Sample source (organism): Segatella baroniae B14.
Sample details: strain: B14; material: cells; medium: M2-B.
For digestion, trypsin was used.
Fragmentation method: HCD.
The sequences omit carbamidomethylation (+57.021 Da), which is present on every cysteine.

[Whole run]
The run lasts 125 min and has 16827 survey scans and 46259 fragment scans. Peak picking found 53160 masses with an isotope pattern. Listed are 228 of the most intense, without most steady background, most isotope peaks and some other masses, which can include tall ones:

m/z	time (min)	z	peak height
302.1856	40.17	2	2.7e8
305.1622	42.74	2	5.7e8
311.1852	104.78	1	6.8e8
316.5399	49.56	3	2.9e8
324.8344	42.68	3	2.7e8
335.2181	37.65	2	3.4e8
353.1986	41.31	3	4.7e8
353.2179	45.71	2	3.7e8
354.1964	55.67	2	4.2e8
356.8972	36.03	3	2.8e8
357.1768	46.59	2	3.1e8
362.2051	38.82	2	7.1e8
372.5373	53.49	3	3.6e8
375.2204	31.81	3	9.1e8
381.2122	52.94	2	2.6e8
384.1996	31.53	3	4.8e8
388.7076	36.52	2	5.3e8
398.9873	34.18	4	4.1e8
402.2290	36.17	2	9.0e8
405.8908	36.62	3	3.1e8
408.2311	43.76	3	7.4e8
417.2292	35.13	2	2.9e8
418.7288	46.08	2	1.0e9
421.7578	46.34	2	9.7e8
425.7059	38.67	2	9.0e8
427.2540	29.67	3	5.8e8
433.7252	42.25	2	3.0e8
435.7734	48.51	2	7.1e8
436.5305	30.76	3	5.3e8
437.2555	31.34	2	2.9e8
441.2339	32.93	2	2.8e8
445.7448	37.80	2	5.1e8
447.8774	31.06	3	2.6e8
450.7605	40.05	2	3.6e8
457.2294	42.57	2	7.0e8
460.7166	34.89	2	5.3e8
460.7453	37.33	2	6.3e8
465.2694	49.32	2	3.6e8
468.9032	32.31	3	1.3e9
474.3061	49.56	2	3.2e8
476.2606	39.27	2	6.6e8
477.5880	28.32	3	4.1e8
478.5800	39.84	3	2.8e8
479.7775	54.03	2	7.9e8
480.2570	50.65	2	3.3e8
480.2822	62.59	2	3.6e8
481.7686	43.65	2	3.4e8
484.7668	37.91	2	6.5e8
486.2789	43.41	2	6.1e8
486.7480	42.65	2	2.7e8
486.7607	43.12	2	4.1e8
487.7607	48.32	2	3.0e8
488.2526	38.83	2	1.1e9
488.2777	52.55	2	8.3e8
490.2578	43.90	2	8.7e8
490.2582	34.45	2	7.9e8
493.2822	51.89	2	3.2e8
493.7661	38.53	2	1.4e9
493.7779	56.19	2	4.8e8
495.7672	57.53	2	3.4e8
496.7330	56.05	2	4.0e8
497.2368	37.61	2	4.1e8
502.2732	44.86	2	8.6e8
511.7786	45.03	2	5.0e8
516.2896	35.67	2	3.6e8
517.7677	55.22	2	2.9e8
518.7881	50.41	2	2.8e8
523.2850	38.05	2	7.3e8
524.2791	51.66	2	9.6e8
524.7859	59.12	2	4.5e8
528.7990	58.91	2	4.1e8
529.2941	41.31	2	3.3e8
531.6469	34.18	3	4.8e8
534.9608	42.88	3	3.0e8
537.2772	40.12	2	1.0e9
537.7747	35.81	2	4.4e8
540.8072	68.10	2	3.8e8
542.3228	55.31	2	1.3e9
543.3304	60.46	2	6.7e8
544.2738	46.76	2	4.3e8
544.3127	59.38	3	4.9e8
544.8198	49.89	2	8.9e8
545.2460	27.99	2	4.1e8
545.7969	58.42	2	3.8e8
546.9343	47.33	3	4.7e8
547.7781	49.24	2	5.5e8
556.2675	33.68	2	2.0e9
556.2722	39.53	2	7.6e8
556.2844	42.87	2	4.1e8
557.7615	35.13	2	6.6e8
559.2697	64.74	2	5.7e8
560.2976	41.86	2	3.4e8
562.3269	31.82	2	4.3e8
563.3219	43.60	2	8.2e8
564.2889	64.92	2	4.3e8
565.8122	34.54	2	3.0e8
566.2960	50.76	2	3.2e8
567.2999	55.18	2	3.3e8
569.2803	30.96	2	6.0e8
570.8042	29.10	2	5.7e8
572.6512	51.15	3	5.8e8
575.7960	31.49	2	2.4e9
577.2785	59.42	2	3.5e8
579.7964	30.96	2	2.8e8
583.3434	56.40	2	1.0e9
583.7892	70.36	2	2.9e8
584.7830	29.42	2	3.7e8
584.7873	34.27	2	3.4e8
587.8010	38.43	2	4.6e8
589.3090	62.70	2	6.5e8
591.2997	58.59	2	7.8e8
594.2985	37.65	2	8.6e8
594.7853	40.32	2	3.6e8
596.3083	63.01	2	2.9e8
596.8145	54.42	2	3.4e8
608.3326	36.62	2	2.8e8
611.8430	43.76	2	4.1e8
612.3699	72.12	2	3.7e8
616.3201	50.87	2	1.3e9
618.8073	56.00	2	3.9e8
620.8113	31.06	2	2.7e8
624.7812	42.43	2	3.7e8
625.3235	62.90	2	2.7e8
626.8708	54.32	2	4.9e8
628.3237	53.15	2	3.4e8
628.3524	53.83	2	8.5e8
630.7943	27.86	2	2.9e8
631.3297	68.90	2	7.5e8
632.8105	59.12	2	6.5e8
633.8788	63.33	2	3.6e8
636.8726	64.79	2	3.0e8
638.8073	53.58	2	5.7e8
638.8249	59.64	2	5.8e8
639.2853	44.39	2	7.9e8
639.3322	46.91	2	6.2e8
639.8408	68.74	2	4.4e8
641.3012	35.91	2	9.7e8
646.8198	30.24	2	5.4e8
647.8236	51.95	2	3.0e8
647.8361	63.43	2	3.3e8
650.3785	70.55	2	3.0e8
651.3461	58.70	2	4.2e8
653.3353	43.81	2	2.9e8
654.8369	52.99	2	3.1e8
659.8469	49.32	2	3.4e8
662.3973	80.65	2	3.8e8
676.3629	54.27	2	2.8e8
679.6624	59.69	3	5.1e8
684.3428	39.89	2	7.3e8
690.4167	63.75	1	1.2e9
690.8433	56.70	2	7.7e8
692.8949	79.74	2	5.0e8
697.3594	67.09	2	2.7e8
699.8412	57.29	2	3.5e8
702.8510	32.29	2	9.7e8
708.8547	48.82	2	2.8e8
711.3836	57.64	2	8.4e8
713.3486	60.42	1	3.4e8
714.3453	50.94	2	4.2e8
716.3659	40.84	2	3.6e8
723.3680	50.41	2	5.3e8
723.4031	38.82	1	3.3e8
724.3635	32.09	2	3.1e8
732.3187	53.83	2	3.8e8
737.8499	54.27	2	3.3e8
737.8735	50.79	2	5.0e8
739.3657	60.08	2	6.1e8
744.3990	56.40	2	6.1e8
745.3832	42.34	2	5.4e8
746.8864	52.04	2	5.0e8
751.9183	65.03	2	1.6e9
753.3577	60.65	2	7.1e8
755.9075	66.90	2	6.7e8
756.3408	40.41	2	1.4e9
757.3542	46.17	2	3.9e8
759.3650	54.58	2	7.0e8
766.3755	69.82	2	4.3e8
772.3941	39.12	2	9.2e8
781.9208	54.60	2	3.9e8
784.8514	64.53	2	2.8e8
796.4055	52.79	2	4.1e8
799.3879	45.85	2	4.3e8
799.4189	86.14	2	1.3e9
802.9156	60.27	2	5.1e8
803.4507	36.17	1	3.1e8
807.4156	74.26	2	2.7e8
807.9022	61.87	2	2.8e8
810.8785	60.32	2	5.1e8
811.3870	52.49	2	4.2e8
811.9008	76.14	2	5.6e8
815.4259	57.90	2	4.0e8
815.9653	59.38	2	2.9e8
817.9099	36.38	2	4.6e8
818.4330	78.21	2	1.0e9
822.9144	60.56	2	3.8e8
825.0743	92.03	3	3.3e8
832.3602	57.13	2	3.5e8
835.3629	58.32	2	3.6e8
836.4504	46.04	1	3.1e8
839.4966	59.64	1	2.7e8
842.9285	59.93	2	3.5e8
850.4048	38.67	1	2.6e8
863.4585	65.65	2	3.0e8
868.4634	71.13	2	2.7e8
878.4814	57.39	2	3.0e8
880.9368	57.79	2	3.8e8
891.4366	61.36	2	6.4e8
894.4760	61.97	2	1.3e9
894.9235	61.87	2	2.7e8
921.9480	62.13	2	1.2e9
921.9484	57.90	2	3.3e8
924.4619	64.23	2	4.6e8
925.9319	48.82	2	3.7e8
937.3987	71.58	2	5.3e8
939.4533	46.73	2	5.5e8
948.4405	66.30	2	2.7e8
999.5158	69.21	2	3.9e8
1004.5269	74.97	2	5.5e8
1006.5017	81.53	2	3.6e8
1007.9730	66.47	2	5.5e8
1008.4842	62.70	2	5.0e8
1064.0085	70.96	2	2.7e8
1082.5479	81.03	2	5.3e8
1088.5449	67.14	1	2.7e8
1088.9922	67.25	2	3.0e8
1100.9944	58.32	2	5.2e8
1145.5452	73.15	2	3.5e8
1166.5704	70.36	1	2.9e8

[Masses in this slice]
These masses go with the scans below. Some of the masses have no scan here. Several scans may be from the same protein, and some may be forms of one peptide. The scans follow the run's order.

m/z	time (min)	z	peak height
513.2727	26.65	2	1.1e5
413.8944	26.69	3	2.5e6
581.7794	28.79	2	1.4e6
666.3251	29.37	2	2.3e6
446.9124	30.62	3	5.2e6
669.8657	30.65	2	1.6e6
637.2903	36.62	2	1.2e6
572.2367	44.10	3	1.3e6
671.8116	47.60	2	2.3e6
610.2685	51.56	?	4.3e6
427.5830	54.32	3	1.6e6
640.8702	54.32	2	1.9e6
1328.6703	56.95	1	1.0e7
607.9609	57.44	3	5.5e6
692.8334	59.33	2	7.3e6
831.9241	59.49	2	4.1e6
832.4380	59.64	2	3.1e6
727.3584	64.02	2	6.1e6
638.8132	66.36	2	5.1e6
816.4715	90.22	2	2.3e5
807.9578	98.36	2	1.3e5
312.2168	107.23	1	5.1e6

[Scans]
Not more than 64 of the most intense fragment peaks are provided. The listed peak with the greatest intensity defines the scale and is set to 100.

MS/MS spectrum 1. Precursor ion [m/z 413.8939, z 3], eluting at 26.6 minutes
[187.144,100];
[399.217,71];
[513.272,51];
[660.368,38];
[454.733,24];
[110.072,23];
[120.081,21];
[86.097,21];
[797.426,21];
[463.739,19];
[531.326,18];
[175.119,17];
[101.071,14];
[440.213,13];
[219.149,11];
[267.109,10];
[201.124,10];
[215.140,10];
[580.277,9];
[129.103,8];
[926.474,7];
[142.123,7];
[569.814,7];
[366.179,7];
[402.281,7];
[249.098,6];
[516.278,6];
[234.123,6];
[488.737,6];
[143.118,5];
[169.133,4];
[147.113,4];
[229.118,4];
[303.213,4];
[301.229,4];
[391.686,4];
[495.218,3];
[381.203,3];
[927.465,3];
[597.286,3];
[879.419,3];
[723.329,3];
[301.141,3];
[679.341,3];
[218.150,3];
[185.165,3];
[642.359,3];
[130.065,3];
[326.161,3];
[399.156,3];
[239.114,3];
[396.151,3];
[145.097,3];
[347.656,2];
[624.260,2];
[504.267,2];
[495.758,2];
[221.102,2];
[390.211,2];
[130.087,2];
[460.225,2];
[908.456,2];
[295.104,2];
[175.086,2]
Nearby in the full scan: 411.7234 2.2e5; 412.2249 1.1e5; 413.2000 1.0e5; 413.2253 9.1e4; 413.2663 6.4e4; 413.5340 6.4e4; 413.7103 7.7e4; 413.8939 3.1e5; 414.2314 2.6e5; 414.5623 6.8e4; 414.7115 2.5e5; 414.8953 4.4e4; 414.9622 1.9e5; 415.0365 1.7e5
Peak labels: 175.119 -> y1 | 303.213 -> y2 | 402.281 -> y3 | 531.326 -> y4 | 660.368 -> y5 | 797.426 -> y6 | 399.217 -> y6^2 | 926.474 -> y7 | 463.739 -> y7^2 | 513.272 -> y8^2 | 569.814 -> y9^2 | 215.140 -> b2 | 642.359 -> y5-18 | 390.211 -> y6-18^2 | 908.456 -> y7-18 | 454.733 -> y7-18^2 | 504.267 -> y8-18^2 | 460.225 -> b8-18^2 | 187.144 -> a2 | 201.124 -> int(VE-28) | 229.118 -> int(VE) | 239.114 -> int(EH-28) | 249.098 -> int(EH-18) | 267.109 -> int(EH) | 366.179 -> int(VEH) | 396.151 -> int(EHE) | 495.218 -> int(VEHE) | 86.097 -> immonium L/I | 110.072 -> immonium H
ID: TIVEHEEVKR
Certainty: high, 99%
From: Uncharacterized protein (PBR_0699, D8DYF9, Segatella baroniae)

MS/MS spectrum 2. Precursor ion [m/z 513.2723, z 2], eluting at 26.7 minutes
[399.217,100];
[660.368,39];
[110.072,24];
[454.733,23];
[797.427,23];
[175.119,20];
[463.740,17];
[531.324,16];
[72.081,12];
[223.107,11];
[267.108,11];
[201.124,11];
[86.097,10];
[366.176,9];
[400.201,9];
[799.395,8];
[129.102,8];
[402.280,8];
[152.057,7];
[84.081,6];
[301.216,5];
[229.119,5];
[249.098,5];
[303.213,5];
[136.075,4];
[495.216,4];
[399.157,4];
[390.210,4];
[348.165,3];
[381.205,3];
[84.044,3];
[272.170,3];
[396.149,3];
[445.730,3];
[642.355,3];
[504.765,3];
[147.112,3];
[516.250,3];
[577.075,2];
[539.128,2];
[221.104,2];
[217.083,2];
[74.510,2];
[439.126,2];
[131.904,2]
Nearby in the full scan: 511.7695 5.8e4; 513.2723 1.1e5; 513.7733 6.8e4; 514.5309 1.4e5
Relative to scan 1, this peptide measures about 214.13 Da lighter. The peaks in common include that scan's y1, y2, y3, y4, y5, y6, y6^2 and y7^2.
Peak labels: 175.119 -> y1 | 303.213 -> y2 | 402.280 -> y3 | 531.324 -> y4 | 660.368 -> y5 | 797.427 -> y6 | 399.217 -> y6^2 | 463.740 -> y7^2 | 229.119 -> b2 | 366.176 -> b3 | 495.216 -> b4 | 642.355 -> y5-18 | 390.210 -> y6-18^2 | 454.733 -> y7-18^2 | 348.165 -> b3-18 | 201.124 -> a2 | 504.765 -> prec-17^2 | 249.098 -> int(EH-18) | 267.108 -> int(EH) | 396.149 -> int(EHE) | 72.081 -> immonium V | 84.044 -> immonium E-18 | 84.081 -> immonium K-17 | 110.072 -> immonium H
ID: VEHEEVKR
Certainty: high, 99%
From: Uncharacterized protein (PBR_0699, D8DYF9, Segatella baroniae)

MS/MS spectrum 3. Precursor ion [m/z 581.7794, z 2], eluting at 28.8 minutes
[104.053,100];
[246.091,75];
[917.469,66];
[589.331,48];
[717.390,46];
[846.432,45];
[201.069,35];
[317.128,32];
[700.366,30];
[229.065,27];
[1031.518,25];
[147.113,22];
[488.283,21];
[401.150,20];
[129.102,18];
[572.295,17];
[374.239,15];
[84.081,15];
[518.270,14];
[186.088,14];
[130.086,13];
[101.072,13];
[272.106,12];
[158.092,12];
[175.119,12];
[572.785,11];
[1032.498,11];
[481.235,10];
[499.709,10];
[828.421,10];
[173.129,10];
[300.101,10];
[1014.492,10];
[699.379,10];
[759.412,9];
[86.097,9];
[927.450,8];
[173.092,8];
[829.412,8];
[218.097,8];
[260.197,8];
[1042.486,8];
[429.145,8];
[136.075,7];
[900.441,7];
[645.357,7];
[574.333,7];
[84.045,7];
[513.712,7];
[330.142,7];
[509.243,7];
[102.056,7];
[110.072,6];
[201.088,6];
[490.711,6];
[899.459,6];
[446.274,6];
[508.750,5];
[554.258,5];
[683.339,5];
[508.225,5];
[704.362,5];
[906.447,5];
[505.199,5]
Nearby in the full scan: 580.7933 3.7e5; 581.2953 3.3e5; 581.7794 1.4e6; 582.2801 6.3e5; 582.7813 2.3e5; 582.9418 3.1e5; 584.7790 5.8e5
Peak labels: 147.113 -> y1 | 260.197 -> y2 | 374.239 -> y3 | 488.283 -> y4 | 589.331 -> y5 | 717.390 -> y6 | 846.432 -> y7 | 917.469 -> y8 | 1031.518 -> y9 | 246.091 -> b2 | 317.128 -> b3 | 129.102 -> y1-18 | 130.086 -> y1-17 | 699.379 -> y6-18 | 700.366 -> y6-17 | 828.421 -> y7-18 | 829.412 -> y7-17 | 899.459 -> y8-18 | 900.441 -> y8-17 | 1014.492 -> y9-17 | 229.065 -> b2-17 | 300.101 -> b3-17 | 429.145 -> b4-17 | 218.097 -> a2 | 158.092 -> int(NA-28) | 173.092 -> int(AE-28) | 186.088 -> int(NA) | 201.088 -> int(AE) | 330.142 -> int(TNN) | 84.045 -> immonium E-18 | 84.081 -> immonium K-17 | 86.097 -> immonium L/I | 101.072 -> immonium Q | 102.056 -> immonium E | 104.053 -> immonium M
ID: MNAEQTNNIK
Certainty: high, 99%
From: Uncharacterized protein (PBR_0699, D8DYF9, Segatella baroniae)

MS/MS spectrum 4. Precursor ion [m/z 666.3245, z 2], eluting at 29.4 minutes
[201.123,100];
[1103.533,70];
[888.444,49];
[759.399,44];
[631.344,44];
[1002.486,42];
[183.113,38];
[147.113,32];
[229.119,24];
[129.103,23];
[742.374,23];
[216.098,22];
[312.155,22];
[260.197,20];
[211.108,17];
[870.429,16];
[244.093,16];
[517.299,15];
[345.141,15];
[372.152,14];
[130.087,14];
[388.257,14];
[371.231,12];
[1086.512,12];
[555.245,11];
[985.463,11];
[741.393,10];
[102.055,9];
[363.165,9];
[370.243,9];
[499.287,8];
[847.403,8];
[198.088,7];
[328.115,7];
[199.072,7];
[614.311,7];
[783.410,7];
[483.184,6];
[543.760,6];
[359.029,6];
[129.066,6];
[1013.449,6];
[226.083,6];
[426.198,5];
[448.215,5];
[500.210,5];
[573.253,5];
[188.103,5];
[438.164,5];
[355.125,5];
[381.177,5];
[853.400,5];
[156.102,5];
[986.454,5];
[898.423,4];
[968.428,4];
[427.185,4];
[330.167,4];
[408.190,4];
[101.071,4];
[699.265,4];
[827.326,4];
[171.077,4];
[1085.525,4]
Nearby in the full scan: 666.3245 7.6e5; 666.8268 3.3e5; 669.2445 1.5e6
Peak labels: 147.113 -> y1 | 260.197 -> y2 | 388.257 -> y3 | 517.299 -> y4 | 631.344 -> y5 | 759.399 -> y6 | 888.444 -> y7 | 1002.486 -> y8 | 1103.533 -> y9 | 229.119 -> b2 | 330.167 -> b3 | 573.253 -> b5 | 129.103 -> y1-18 | 130.087 -> y1-17 | 370.243 -> y3-18 | 371.231 -> y3-17 | 499.287 -> y4-18 | 614.311 -> y5-17 | 741.393 -> y6-18 | 742.374 -> y6-17 | 870.429 -> y7-18 | 985.463 -> y8-17 | 1085.525 -> y9-18 | 1086.512 -> y9-17 | 543.760 -> y9-17^2 | 211.108 -> b2-18 | 312.155 -> b3-18 | 426.198 -> b4-18 | 427.185 -> b4-17 | 555.245 -> b5-18 | 102.055 -> a1 | 201.123 -> a2 | 188.103 -> int(TN-28) | 198.088 -> int(TN-18) | 216.098 -> int(TN) | 226.083 -> int(NE-18) | 244.093 -> int(NE) | 345.141 -> int(TNE) | 372.152 -> int(NEQ) | 500.210 -> int(QNEQ) | 101.071 -> immonium Q
ID: EVTNEQNEQLK
Certainty: medium, 75%

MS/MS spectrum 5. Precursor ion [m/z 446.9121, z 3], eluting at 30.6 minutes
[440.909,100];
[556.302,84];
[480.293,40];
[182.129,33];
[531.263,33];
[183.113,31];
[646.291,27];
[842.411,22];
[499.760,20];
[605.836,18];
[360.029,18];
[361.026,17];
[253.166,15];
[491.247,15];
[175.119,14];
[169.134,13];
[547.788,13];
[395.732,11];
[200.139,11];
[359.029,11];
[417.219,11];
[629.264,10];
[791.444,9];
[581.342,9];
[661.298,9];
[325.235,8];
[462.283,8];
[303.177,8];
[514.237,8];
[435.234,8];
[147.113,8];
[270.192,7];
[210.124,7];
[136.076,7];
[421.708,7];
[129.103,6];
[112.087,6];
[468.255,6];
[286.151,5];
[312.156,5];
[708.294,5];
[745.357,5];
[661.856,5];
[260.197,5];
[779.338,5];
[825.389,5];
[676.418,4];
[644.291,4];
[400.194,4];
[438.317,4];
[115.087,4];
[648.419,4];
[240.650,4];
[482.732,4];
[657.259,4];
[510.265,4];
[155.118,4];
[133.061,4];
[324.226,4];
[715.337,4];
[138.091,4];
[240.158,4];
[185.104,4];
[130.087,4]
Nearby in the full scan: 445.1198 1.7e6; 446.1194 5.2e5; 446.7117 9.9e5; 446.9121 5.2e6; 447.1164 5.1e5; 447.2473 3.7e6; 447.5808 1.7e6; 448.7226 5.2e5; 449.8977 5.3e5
Peak labels: 175.119 -> y1 | 303.177 -> y2 | 417.219 -> y3 | 531.263 -> y4 | 646.291 -> y5 | 745.357 -> y6 | 842.411 -> y7 | 421.708 -> y7^2 | 499.760 -> y8^2 | 556.302 -> y9^2 | 605.836 -> y10^2 | 286.151 -> y2-17 | 400.194 -> y3-17 | 514.237 -> y4-17 | 629.264 -> y5-17 | 825.389 -> y7-17 | 491.247 -> y8-17^2 | 547.788 -> y9-17^2 | 210.124 -> b2-18 | 480.293 -> b4-17 | 240.158 -> b4-18^2 | 240.650 -> b4-17^2 | 676.418 -> b6-17 | 791.444 -> b7-17 | 395.732 -> b7-18^2 | 510.265 -> b9-17^2 | 200.139 -> a2 | 440.909 -> prec-18^3 | 270.192 -> int(LR) | 312.156 -> int(PVD) | 468.255 -> int(RPVD) | 112.087 -> immonium R-17
ID: QVLRPVDNNQR
Certainty: high, 99%
From: Uncharacterized protein (PBR_0699, D8DYF9, Segatella baroniae)

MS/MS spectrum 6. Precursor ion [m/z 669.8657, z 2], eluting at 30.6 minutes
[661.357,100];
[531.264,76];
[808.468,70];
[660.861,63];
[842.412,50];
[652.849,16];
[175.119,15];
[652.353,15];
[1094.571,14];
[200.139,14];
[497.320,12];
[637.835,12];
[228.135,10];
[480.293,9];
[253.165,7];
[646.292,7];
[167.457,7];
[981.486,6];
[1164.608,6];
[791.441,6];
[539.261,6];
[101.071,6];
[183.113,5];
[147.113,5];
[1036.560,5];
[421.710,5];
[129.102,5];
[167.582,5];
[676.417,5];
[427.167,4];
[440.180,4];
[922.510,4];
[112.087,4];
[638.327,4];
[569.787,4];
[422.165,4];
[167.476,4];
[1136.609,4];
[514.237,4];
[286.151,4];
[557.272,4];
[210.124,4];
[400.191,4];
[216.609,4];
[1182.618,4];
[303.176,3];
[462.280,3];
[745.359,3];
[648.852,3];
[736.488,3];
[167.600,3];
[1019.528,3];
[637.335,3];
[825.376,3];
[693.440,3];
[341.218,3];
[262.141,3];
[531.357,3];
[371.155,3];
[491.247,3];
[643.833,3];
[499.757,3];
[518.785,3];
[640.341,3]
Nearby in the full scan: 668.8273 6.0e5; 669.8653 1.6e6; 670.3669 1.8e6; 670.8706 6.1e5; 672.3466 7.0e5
The same neutral mass as scan 5, in a different charge state and at about the same time. Recurring here: scan 5's y1, y2, y4, y5, y6, y7, y7^2 and y8^2.
Peak labels: 175.119 -> y1 | 303.176 -> y2 | 531.264 -> y4 | 646.292 -> y5 | 745.359 -> y6 | 842.412 -> y7 | 421.710 -> y7^2 | 499.757 -> y8^2 | 228.135 -> b2 | 341.218 -> b3 | 497.320 -> b4 | 693.440 -> b6 | 808.468 -> b7 | 922.510 -> b8 | 1036.560 -> b9 | 518.785 -> b9^2 | 1164.608 -> b10 | 286.151 -> y2-17 | 400.191 -> y3-17 | 514.237 -> y4-17 | 981.486 -> y8-17 | 491.247 -> y8-17^2 | 1094.571 -> y9-17 | 210.124 -> b2-18 | 480.293 -> b4-17 | 676.417 -> b6-17 | 791.441 -> b7-17 | 1019.528 -> b9-17 | 101.071 -> a1 | 200.139 -> a2 | 660.861 -> prec-18^2 | 661.357 -> prec-17^2 | 112.087 -> immonium R-17
ID: QVLRPVDNNQR
Certainty: high, 99%
From: Uncharacterized protein (PBR_0699, D8DYF9, Segatella baroniae)

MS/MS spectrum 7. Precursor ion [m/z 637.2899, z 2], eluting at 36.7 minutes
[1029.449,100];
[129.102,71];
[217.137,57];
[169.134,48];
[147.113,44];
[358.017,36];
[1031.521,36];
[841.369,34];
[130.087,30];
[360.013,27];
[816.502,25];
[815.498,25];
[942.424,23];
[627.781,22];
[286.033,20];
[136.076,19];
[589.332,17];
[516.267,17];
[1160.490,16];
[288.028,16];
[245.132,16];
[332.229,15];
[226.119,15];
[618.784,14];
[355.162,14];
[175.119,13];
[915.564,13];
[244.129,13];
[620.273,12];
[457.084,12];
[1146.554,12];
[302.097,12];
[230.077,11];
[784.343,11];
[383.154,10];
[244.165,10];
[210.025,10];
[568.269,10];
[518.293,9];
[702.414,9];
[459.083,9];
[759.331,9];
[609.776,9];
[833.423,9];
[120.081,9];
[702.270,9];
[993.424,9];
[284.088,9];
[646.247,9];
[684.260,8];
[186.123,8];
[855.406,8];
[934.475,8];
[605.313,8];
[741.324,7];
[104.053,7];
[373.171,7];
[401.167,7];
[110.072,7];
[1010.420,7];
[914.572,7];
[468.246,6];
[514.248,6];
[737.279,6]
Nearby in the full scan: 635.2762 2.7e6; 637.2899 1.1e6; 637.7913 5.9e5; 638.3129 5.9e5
Peak labels: 175.119 -> y1 | 568.269 -> y4 | 784.343 -> y6 | 841.369 -> y7 | 942.424 -> y8 | 1029.449 -> y9 | 1160.490 -> y10 | 245.132 -> b2 | 217.137 -> a2 | 104.053 -> immonium M | 136.076 -> immonium Y
ID: IMSTGSEETYR
Certainty: high, 99%
From: Carbohydrate binding family 6 (PBR_2262, D7SFG7, Segatella baroniae)

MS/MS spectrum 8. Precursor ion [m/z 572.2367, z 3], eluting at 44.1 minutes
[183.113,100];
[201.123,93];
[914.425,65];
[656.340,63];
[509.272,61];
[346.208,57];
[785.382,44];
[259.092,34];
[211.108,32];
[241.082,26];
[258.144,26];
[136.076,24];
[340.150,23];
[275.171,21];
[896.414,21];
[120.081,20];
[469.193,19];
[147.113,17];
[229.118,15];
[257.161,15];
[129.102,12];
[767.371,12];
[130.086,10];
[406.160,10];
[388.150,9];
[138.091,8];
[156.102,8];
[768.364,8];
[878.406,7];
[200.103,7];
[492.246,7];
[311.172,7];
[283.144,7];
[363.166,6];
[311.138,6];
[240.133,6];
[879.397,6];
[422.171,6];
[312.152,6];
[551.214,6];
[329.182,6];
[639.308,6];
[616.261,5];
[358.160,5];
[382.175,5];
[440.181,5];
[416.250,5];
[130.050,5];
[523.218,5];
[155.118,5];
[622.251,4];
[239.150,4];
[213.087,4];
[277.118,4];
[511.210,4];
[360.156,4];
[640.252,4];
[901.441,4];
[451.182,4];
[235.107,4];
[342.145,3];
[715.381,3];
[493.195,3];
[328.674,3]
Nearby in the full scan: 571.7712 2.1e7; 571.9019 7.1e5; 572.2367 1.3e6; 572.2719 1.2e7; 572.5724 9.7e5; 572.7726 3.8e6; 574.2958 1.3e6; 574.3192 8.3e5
Peak labels: no assignments
ID: unknown

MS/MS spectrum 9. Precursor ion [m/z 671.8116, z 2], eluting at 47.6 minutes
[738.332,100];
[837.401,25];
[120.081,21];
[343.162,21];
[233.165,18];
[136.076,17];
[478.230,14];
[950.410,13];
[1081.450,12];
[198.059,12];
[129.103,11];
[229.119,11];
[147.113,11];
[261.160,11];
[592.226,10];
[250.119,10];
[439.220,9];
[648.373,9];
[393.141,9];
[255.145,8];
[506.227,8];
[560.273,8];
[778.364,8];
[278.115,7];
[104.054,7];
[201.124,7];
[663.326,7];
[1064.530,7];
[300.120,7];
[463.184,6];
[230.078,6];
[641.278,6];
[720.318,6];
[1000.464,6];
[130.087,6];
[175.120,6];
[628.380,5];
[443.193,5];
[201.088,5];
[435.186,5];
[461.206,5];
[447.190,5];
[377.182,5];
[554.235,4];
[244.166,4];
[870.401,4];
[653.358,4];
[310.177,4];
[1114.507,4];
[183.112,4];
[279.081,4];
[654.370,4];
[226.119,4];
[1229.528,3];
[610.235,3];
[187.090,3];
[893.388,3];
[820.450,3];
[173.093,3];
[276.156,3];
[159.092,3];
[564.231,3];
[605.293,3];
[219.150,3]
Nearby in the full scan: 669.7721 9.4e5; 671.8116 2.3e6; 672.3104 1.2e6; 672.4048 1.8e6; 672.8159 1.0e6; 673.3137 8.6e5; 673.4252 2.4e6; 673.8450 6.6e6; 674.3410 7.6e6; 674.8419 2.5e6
Peak labels: 147.113 -> y1 | 276.156 -> y2 | 439.220 -> y3 | 641.278 -> y5 | 738.332 -> y6 | 837.401 -> y7 | 1000.464 -> y8 | 1114.507 -> y9 | 1229.528 -> y10 | 229.119 -> b2 | 343.162 -> b3 | 506.227 -> b4 | 605.293 -> b5 | 129.103 -> y1-18 | 130.087 -> y1-17 | 720.318 -> y6-18 | 201.124 -> a2 | 478.230 -> a4 | 230.078 -> int(DN) | 250.119 -> int(NY-28) | 278.115 -> int(NY) | 300.120 -> int(PSD) | 377.182 -> int(NYV) | 393.141 -> int(DNY) | 463.184 -> int(PSDY) | 592.226 -> int(PSDYE) | 136.076 -> immonium Y
ID: LDNYVPSDYEK
Certainty: high, 99%
From: Uncharacterized protein (PBR_0699, D8DYF9, Segatella baroniae)

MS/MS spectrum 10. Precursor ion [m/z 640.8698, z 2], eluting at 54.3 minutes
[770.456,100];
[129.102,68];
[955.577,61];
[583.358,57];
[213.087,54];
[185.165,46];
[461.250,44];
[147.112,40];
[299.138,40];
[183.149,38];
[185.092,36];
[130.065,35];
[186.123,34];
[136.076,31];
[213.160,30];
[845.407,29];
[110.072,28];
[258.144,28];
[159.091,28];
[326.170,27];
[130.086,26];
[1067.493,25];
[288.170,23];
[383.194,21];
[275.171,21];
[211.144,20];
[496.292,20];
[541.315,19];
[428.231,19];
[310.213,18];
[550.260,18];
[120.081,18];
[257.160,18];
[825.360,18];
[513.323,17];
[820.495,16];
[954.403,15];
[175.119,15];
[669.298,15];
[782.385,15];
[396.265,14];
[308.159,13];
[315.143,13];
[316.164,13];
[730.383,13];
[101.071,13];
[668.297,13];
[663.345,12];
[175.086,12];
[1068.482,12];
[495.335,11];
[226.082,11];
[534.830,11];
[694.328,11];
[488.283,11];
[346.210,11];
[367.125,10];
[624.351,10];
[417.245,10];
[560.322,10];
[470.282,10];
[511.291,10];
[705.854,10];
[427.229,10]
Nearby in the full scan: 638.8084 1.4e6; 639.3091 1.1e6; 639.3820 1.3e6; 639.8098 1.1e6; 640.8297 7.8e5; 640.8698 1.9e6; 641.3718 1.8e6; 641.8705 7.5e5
Peak labels: 147.112 -> y1 | 275.171 -> y2 | 461.250 -> y3 | 560.322 -> y4 | 770.456 -> y6 | 955.577 -> y8 | 534.830 -> y9^2 | 583.358 -> y10^2 | 213.087 -> b2 | 326.170 -> b3 | 383.194 -> b4 | 511.291 -> b5 | 820.495 -> b8 | 129.102 -> y1-18 | 130.086 -> y1-17 | 257.160 -> y2-18 | 258.144 -> y2-17 | 308.159 -> b3-18 | 185.092 -> a2 | 183.149 -> int(PI-28) | 185.165 -> int(LV-28) | 186.123 -> int(GK) | 211.144 -> int(PI) | 213.160 -> int(LV) | 310.213 -> int(PLV) | 315.143 -> int(WQ) | 496.292 -> int(PLVW) | 624.351 -> int(PLVWQ) | 101.071 -> immonium Q | 159.091 -> immonium W
ID: DPIGKPLVWQK
Certainty: high, 99%
From: Carbohydrate binding family 6 (PBR_2262, D7SFG7, Segatella baroniae)

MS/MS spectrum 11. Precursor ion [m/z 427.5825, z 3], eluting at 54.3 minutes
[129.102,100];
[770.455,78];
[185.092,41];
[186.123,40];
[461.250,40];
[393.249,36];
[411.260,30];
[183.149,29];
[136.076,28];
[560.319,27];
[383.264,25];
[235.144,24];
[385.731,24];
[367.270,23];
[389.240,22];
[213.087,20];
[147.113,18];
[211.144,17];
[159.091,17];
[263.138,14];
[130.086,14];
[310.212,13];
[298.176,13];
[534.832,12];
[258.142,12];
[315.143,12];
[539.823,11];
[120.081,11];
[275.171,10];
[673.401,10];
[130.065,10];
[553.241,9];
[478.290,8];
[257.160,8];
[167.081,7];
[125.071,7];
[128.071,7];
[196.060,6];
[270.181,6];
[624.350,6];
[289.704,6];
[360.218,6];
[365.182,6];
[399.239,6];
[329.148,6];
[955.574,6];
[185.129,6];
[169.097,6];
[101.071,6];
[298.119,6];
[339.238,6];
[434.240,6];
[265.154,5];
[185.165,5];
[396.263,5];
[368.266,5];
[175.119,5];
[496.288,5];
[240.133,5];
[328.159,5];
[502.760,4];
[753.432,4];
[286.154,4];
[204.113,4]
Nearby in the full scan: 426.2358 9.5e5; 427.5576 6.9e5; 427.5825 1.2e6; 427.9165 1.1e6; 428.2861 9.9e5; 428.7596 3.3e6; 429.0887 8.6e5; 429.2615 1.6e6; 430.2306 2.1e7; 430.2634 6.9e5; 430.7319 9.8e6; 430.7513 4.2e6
Same neutral mass as scan 10, at another charge and at about the same time. The peaks in common include scan 10's b2, y1, y2, y3, y4, y6, y8 and y9^2.
Peak labels: 147.113 -> y1 | 275.171 -> y2 | 461.250 -> y3 | 560.319 -> y4 | 673.401 -> y5 | 770.455 -> y6 | 385.731 -> y6^2 | 955.574 -> y8 | 478.290 -> y8^2 | 534.832 -> y9^2 | 389.240 -> y10^3 | 213.087 -> b2 | 129.102 -> y1-18 | 130.086 -> y1-17 | 257.160 -> y2-18 | 258.142 -> y2-17 | 753.432 -> y6-17 | 365.182 -> b4-18 | 185.092 -> a2 | 298.176 -> a3 | 310.212 -> int(PLV) | 339.238 -> int(KPL) | 396.263 -> int(PIGK) | 399.239 -> int(LVW) | 496.288 -> int(PLVW) | 624.350 -> int(PLVWQ) | 101.071 -> immonium Q | 159.091 -> immonium W
ID: DPIGKPLVWQK
Certainty: high, 99%
From: Carbohydrate binding family 6 (PBR_2262, D7SFG7, Segatella baroniae)

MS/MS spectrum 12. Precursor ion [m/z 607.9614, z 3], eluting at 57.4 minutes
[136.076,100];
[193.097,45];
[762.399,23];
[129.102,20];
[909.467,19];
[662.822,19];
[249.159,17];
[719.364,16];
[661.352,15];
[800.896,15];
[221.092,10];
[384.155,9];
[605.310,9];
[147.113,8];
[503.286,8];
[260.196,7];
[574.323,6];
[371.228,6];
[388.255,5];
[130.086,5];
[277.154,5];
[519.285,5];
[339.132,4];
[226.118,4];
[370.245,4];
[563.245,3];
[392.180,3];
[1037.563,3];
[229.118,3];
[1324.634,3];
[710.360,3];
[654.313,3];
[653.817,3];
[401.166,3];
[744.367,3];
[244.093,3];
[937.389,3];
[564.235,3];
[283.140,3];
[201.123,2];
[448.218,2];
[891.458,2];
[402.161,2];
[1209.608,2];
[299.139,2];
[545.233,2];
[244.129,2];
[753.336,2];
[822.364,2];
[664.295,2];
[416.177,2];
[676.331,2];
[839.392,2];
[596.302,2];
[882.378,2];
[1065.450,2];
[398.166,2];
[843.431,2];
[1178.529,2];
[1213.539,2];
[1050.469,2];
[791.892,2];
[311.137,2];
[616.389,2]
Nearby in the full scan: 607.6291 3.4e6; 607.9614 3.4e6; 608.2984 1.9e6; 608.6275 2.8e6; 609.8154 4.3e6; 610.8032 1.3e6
Peak labels: no assignments
ID: unknown

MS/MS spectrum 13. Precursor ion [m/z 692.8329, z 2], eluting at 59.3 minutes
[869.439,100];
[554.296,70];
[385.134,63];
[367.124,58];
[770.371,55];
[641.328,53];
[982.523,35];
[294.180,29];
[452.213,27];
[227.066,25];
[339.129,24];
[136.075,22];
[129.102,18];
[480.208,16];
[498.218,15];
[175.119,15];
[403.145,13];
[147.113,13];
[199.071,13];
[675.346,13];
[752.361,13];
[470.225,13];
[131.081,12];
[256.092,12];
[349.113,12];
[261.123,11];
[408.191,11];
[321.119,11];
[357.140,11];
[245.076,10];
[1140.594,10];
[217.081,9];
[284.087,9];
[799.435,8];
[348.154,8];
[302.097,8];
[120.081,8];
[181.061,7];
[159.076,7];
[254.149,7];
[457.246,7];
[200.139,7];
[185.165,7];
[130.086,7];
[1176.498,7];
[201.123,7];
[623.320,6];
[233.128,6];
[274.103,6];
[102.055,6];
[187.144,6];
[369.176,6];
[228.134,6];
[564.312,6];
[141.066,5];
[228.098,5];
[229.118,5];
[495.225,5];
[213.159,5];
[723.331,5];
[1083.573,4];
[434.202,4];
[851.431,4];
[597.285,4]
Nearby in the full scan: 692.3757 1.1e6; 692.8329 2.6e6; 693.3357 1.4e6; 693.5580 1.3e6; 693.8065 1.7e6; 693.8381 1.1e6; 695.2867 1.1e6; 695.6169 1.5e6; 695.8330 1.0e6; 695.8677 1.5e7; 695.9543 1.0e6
Peak labels: 147.113 -> y1 | 294.180 -> y2 | 457.246 -> y3 | 554.296 -> y4 | 641.328 -> y5 | 770.371 -> y6 | 869.439 -> y7 | 982.523 -> y8 | 1083.573 -> y9 | 1140.594 -> y10 | 245.076 -> b2 | 302.097 -> b3 | 403.145 -> b4 | 129.102 -> y1-18 | 130.086 -> y1-17 | 623.320 -> y5-18 | 752.361 -> y6-18 | 851.431 -> y7-18 | 227.066 -> b2-18 | 284.087 -> b3-18 | 385.134 -> b4-18 | 498.218 -> b5-18 | 597.285 -> b6-18 | 102.055 -> a1 | 217.081 -> a2 | 274.103 -> a3 | 131.081 -> int(GT-28) | 141.066 -> int(GT-18) | 159.076 -> int(GT) | 185.165 -> int(IV-28) | 201.123 -> int(VE-28) | 213.159 -> int(IV) | 229.118 -> int(VE) | 233.128 -> int(PY-28) | 261.123 -> int(PY) | 348.154 -> int(SPY) | 408.191 -> int(PYF) | 495.225 -> int(SPYF) | 120.081 -> immonium F | 136.075 -> immonium Y
ID: EDGTIVESPYFK
Certainty: high, 99%
From: Carbohydrate binding family 6 (PBR_2262, D7SFG7, Segatella baroniae)

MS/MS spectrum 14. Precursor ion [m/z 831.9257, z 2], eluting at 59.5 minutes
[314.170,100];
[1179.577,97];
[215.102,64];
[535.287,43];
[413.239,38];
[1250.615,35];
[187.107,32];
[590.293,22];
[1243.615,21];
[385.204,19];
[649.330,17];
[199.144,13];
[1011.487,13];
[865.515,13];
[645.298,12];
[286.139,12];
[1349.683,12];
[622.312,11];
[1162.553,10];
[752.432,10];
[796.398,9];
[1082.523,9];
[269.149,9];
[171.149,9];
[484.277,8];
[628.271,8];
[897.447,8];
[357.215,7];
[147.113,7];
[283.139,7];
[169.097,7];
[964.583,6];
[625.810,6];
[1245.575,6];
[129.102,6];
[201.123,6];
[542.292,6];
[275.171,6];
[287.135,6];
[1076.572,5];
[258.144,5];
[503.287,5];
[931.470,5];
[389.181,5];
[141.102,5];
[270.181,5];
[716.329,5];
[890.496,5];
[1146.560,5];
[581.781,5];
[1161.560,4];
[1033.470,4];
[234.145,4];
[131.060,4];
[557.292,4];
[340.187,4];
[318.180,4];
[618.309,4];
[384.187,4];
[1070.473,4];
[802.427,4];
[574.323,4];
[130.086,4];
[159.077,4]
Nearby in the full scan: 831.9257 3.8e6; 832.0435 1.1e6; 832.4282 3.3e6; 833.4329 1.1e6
Peak labels: 147.113 -> y1 | 275.171 -> y2 | 535.287 -> y4 | 649.330 -> y5 | 796.398 -> y6 | 897.447 -> y7 | 1011.487 -> y8 | 1082.523 -> y9 | 1179.577 -> y10 | 590.293 -> y10^2 | 1250.615 -> y11 | 625.810 -> y11^2 | 1349.683 -> y12 | 215.102 -> b2 | 314.170 -> b3 | 413.239 -> b4 | 484.277 -> b5 | 129.102 -> y1-18 | 130.086 -> y1-17 | 258.144 -> y2-17 | 1161.560 -> y10-18 | 1162.553 -> y10-17 | 581.781 -> y10-17^2 | 187.107 -> a2 | 141.102 -> int(AP-28) | 169.097 -> int(AP) | 171.149 -> int(VV-28) | 199.144 -> int(VV) | 270.181 -> int(VVA) | 283.139 -> int(PAN) | 287.135 -> int(ANT) | 384.187 -> int(PANT) | 389.181 -> int(PYQ) | 645.298 -> int(PANTFN)
ID: DVVVAPANTFNPYQK
Certainty: high, 99%
From: Carbohydrate binding family 6 (PBR_2262, D7SFG7, Segatella baroniae)

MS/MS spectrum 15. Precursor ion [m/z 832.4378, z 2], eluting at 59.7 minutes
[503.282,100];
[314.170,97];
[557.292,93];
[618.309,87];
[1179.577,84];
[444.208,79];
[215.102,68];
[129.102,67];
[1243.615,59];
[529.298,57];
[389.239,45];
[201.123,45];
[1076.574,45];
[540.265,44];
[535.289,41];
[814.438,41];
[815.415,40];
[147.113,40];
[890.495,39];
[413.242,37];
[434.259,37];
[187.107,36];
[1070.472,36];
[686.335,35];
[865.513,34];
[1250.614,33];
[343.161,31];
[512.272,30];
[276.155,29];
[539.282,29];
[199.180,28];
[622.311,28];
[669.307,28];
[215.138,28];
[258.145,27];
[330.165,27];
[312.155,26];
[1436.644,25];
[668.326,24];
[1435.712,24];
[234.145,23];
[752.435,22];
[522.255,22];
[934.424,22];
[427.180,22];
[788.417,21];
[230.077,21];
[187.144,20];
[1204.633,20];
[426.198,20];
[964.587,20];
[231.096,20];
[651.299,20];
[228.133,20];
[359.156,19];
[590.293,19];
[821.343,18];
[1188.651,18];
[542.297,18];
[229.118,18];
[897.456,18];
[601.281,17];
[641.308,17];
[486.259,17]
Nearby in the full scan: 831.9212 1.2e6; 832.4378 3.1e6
Peak labels: 147.113 -> y1 | 535.289 -> y4 | 1179.577 -> y10 | 590.293 -> y10^2 | 1250.614 -> y11 | 215.102 -> b2 | 314.170 -> b3 | 413.242 -> b4 | 129.102 -> y1-18 | 258.145 -> y2-17 | 187.107 -> a2
ID: DVVVAPANTFNPYQK picked at isotope +1
Certainty: fairly high, 90%
From: Carbohydrate binding family 6 (PBR_2262, D7SFG7, Segatella baroniae)

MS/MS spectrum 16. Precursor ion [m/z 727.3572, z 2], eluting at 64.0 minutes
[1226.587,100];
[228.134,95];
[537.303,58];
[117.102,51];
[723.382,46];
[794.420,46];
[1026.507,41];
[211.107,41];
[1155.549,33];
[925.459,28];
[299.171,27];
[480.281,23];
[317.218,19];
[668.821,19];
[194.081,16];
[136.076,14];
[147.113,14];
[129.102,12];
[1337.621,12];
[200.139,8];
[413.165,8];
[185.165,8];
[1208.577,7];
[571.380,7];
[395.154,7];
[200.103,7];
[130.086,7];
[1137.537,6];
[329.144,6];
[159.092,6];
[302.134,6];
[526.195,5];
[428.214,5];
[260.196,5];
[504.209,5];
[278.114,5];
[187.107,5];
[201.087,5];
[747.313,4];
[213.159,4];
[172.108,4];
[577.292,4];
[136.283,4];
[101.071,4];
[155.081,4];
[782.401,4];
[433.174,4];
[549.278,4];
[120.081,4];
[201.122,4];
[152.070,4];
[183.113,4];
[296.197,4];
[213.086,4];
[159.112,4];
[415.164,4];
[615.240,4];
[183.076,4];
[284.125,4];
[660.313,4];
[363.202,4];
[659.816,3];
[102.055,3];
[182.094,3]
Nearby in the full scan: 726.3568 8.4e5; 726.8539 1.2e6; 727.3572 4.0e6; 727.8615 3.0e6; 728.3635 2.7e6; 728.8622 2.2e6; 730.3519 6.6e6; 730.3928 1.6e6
Peak labels: 147.113 -> y1 | 260.196 -> y2 | 317.218 -> y3 | 480.281 -> y4 | 537.303 -> y5 | 723.382 -> y6 | 794.420 -> y7 | 925.459 -> y8 | 1026.507 -> y9 | 1155.549 -> y10 | 1226.587 -> y11 | 228.134 -> b2 | 299.171 -> b3 | 428.214 -> b4 | 129.102 -> y1-18 | 130.086 -> y1-17 | 1137.537 -> y10-18 | 1208.577 -> y11-18 | 1337.621 -> y12-17 | 668.821 -> y12-18^2 | 211.107 -> b2-17 | 200.139 -> a2 | 172.108 -> int(QA-28) | 183.076 -> int(AE-18) | 200.103 -> int(QA) | 201.087 -> int(AE) | 278.114 -> int(GYG) | 284.125 -> int(AET-18) | 302.134 -> int(AET) | 329.144 -> int(QAE) | 433.174 -> int(AETM) | 101.071 -> immonium Q | 102.055 -> immonium E | 136.076 -> immonium Y | 159.092 -> immonium W
ID: VQAETMAWGYGLK
Certainty: high, 99%
From: Carbohydrate binding family 6 (PBR_2262, D7SFG7, Segatella baroniae)

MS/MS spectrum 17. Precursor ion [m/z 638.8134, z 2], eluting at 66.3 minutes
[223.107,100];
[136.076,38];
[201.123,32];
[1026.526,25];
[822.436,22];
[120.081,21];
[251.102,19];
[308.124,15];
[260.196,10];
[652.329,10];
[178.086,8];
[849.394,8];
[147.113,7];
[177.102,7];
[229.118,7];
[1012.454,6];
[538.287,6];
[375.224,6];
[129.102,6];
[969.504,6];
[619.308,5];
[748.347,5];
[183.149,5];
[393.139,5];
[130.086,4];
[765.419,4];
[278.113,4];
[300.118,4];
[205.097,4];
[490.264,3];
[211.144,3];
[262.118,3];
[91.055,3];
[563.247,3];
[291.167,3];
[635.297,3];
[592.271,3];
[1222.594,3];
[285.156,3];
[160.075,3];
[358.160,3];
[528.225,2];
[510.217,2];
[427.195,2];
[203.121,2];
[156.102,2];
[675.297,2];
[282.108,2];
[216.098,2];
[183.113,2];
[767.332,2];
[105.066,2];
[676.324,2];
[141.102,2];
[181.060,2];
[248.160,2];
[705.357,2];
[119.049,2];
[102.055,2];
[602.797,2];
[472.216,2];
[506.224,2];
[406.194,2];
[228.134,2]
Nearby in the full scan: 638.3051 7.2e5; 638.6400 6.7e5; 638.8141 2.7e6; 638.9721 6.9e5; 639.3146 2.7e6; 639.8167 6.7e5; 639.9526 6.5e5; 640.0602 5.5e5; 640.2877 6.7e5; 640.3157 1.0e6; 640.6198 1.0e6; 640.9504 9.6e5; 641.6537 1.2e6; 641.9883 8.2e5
Peak labels: 147.113 -> y1 | 260.196 -> y2 | 375.224 -> y3 | 538.287 -> y4 | 652.329 -> y5 | 765.419 -> y6 | 822.436 -> y7 | 969.504 -> y8 | 1026.526 -> y9 | 251.102 -> b2 | 308.124 -> b3 | 129.102 -> y1-18 | 130.086 -> y1-17 | 635.297 -> y5-17 | 223.107 -> a2 | 177.102 -> int(GF-28) | 205.097 -> int(GF) | 228.134 -> int(LN) | 262.118 -> int(GFG) | 278.113 -> int(NY) | 285.156 -> int(GLN) | 393.139 -> int(NYD) | 506.224 -> int(LNYD) | 120.081 -> immonium F | 136.076 -> immonium Y
ID: SYGFGLNYDLK
Certainty: high, 99%
From: Carbohydrate binding family 6 (PBR_2262, D7SFG7, Segatella baroniae)
Probable second peptide in the scan: DIESTFPLYTEENQTK (3+, m/z 638.97): 229.118 -> b2 | 248.160 -> y2 | 358.160 -> b3 | 490.264 -> y4 | 619.308 -> y5 | 748.347 -> y6 | 849.394 -> y7 | 1012.454 -> y8 | 1222.594 -> y10

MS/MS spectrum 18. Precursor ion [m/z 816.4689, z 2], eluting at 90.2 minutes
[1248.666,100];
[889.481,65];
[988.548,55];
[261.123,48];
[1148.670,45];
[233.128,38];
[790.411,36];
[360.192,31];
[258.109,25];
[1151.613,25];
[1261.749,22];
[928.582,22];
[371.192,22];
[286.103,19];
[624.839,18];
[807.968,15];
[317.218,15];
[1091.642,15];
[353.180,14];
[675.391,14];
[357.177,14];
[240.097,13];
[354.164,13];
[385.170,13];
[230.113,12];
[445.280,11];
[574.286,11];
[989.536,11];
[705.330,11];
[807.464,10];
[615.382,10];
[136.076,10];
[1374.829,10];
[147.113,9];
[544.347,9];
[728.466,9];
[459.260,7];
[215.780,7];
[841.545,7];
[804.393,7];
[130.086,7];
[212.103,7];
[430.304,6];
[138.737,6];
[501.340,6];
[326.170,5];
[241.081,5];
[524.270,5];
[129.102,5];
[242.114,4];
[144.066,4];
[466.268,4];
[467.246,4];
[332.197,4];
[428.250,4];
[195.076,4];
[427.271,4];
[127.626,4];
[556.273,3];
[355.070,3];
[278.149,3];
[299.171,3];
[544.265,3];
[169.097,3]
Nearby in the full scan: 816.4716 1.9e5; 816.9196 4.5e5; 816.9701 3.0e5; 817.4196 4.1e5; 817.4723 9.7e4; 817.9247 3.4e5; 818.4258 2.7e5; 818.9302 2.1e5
Peak labels: 147.113 -> y1 | 317.218 -> y3 | 430.304 -> y4 | 501.340 -> y5 | 615.382 -> y6 | 728.466 -> y7 | 841.545 -> y8 | 928.582 -> y9 | 1091.642 -> y10 | 1148.670 -> y11 | 1261.749 -> y12 | 1374.829 -> y13 | 258.109 -> b2 | 371.192 -> b3 | 129.102 -> y1-18 | 130.086 -> y1-17 | 240.097 -> b2-18 | 241.081 -> b2-17 | 353.180 -> b3-18 | 354.164 -> b3-17 | 466.268 -> b4-18 | 467.246 -> b4-17 | 524.270 -> b5-17 | 230.113 -> a2 | 807.464 -> prec-18^2 | 299.171 -> int(LNA) | 428.250 -> int(SLLN) | 136.076 -> immonium Y | 807.968 -> prec-18^2 isotope
ID: QEILGYSLLNALGIK
Certainty: high, 99%
From: Uncharacterized protein (PBR_0699, D8DYF9, Segatella baroniae)

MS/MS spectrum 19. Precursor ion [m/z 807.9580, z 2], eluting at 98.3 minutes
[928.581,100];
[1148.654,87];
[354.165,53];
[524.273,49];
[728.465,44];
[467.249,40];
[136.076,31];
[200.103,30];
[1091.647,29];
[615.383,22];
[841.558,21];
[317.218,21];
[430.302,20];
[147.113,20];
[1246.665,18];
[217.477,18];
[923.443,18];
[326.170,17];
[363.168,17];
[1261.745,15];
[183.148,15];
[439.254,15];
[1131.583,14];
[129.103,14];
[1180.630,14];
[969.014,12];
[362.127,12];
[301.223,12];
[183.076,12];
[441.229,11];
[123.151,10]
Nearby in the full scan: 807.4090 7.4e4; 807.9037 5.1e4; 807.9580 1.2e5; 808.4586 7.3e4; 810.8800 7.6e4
Against scan 18, the neutral mass is about 17.02 Da lighter. Recurring here: scan 18's y4, y6, y7, y8, y9, y10, y11 and y12. Shifted by that mass: scan 18's b3 to 354.165.
Peak labels: 147.113 -> y1 | 317.218 -> y3 | 430.302 -> y4 | 615.383 -> y6 | 728.465 -> y7 | 841.558 -> y8 | 928.581 -> y9 | 1091.647 -> y10 | 1148.654 -> y11 | 1261.745 -> y12 | 354.165 -> b3 | 467.249 -> b4 | 524.273 -> b5 | 129.103 -> y1-18 | 326.170 -> a3 | 439.254 -> a4 | 136.076 -> immonium Y
ID: [Gln->pyro-Glu]-QEILGYSLLNALGIK
Certainty: high, 99%
From: Uncharacterized protein (PBR_0699, D8DYF9, Segatella baroniae)

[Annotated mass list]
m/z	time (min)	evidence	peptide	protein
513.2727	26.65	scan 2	VEHEEVKR	Uncharacterized protein (D8DYF9)
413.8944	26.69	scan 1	TIVEHEEVKR	Uncharacterized protein (D8DYF9)
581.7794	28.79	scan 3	MNAEQTNNIK	Uncharacterized protein (D8DYF9)
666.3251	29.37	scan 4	EVTNEQNEQLK (uncertain)	-
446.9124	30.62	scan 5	QVLRPVDNNQR	Uncharacterized protein (D8DYF9)
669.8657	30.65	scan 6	QVLRPVDNNQR	Uncharacterized protein (D8DYF9)
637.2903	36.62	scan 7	IMSTGSEETYR	Carbohydrate binding family 6 (D7SFG7)
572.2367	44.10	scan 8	no label	-
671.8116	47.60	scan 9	LDNYVPSDYEK	Uncharacterized protein (D8DYF9)
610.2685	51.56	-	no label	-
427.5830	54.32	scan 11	DPIGKPLVWQK	Carbohydrate binding family 6 (D7SFG7)
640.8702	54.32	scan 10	DPIGKPLVWQK	Carbohydrate binding family 6 (D7SFG7)
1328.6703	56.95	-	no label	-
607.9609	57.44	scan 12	no label	-
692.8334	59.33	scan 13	EDGTIVESPYFK	Carbohydrate binding family 6 (D7SFG7)
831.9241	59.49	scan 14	DVVVAPANTFNPYQK	Carbohydrate binding family 6 (D7SFG7)
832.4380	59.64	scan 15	DVVVAPANTFNPYQK picked at isotope +1	Carbohydrate binding family 6 (D7SFG7)
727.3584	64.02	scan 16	VQAETMAWGYGLK	Carbohydrate binding family 6 (D7SFG7)
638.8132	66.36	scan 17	SYGFGLNYDLK	Carbohydrate binding family 6 (D7SFG7)
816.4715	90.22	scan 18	QEILGYSLLNALGIK	Uncharacterized protein (D8DYF9)
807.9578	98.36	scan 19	[Gln->pyro-Glu]-QEILGYSLLNALGIK	Uncharacterized protein (D8DYF9)
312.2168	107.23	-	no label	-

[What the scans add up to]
- Scans 1, 2, 3, 5, 6, 9, 18 and 19: 6 peptides of Uncharacterized protein (PBR_0699, D8DYF9, Segatella baroniae). These scans cover residues 1-10, 82-92, 130-139, 157-167 and 183-197 of its 206 residues.
- Scans 7, 10, 11, 13, 14, 15, 16 and 17: 6 peptides of Carbohydrate binding family 6 (PBR_2262, D7SFG7, Segatella baroniae). These scans cover residues 129-139, 257-267, 289-328 and 392-402 of its 716 residues.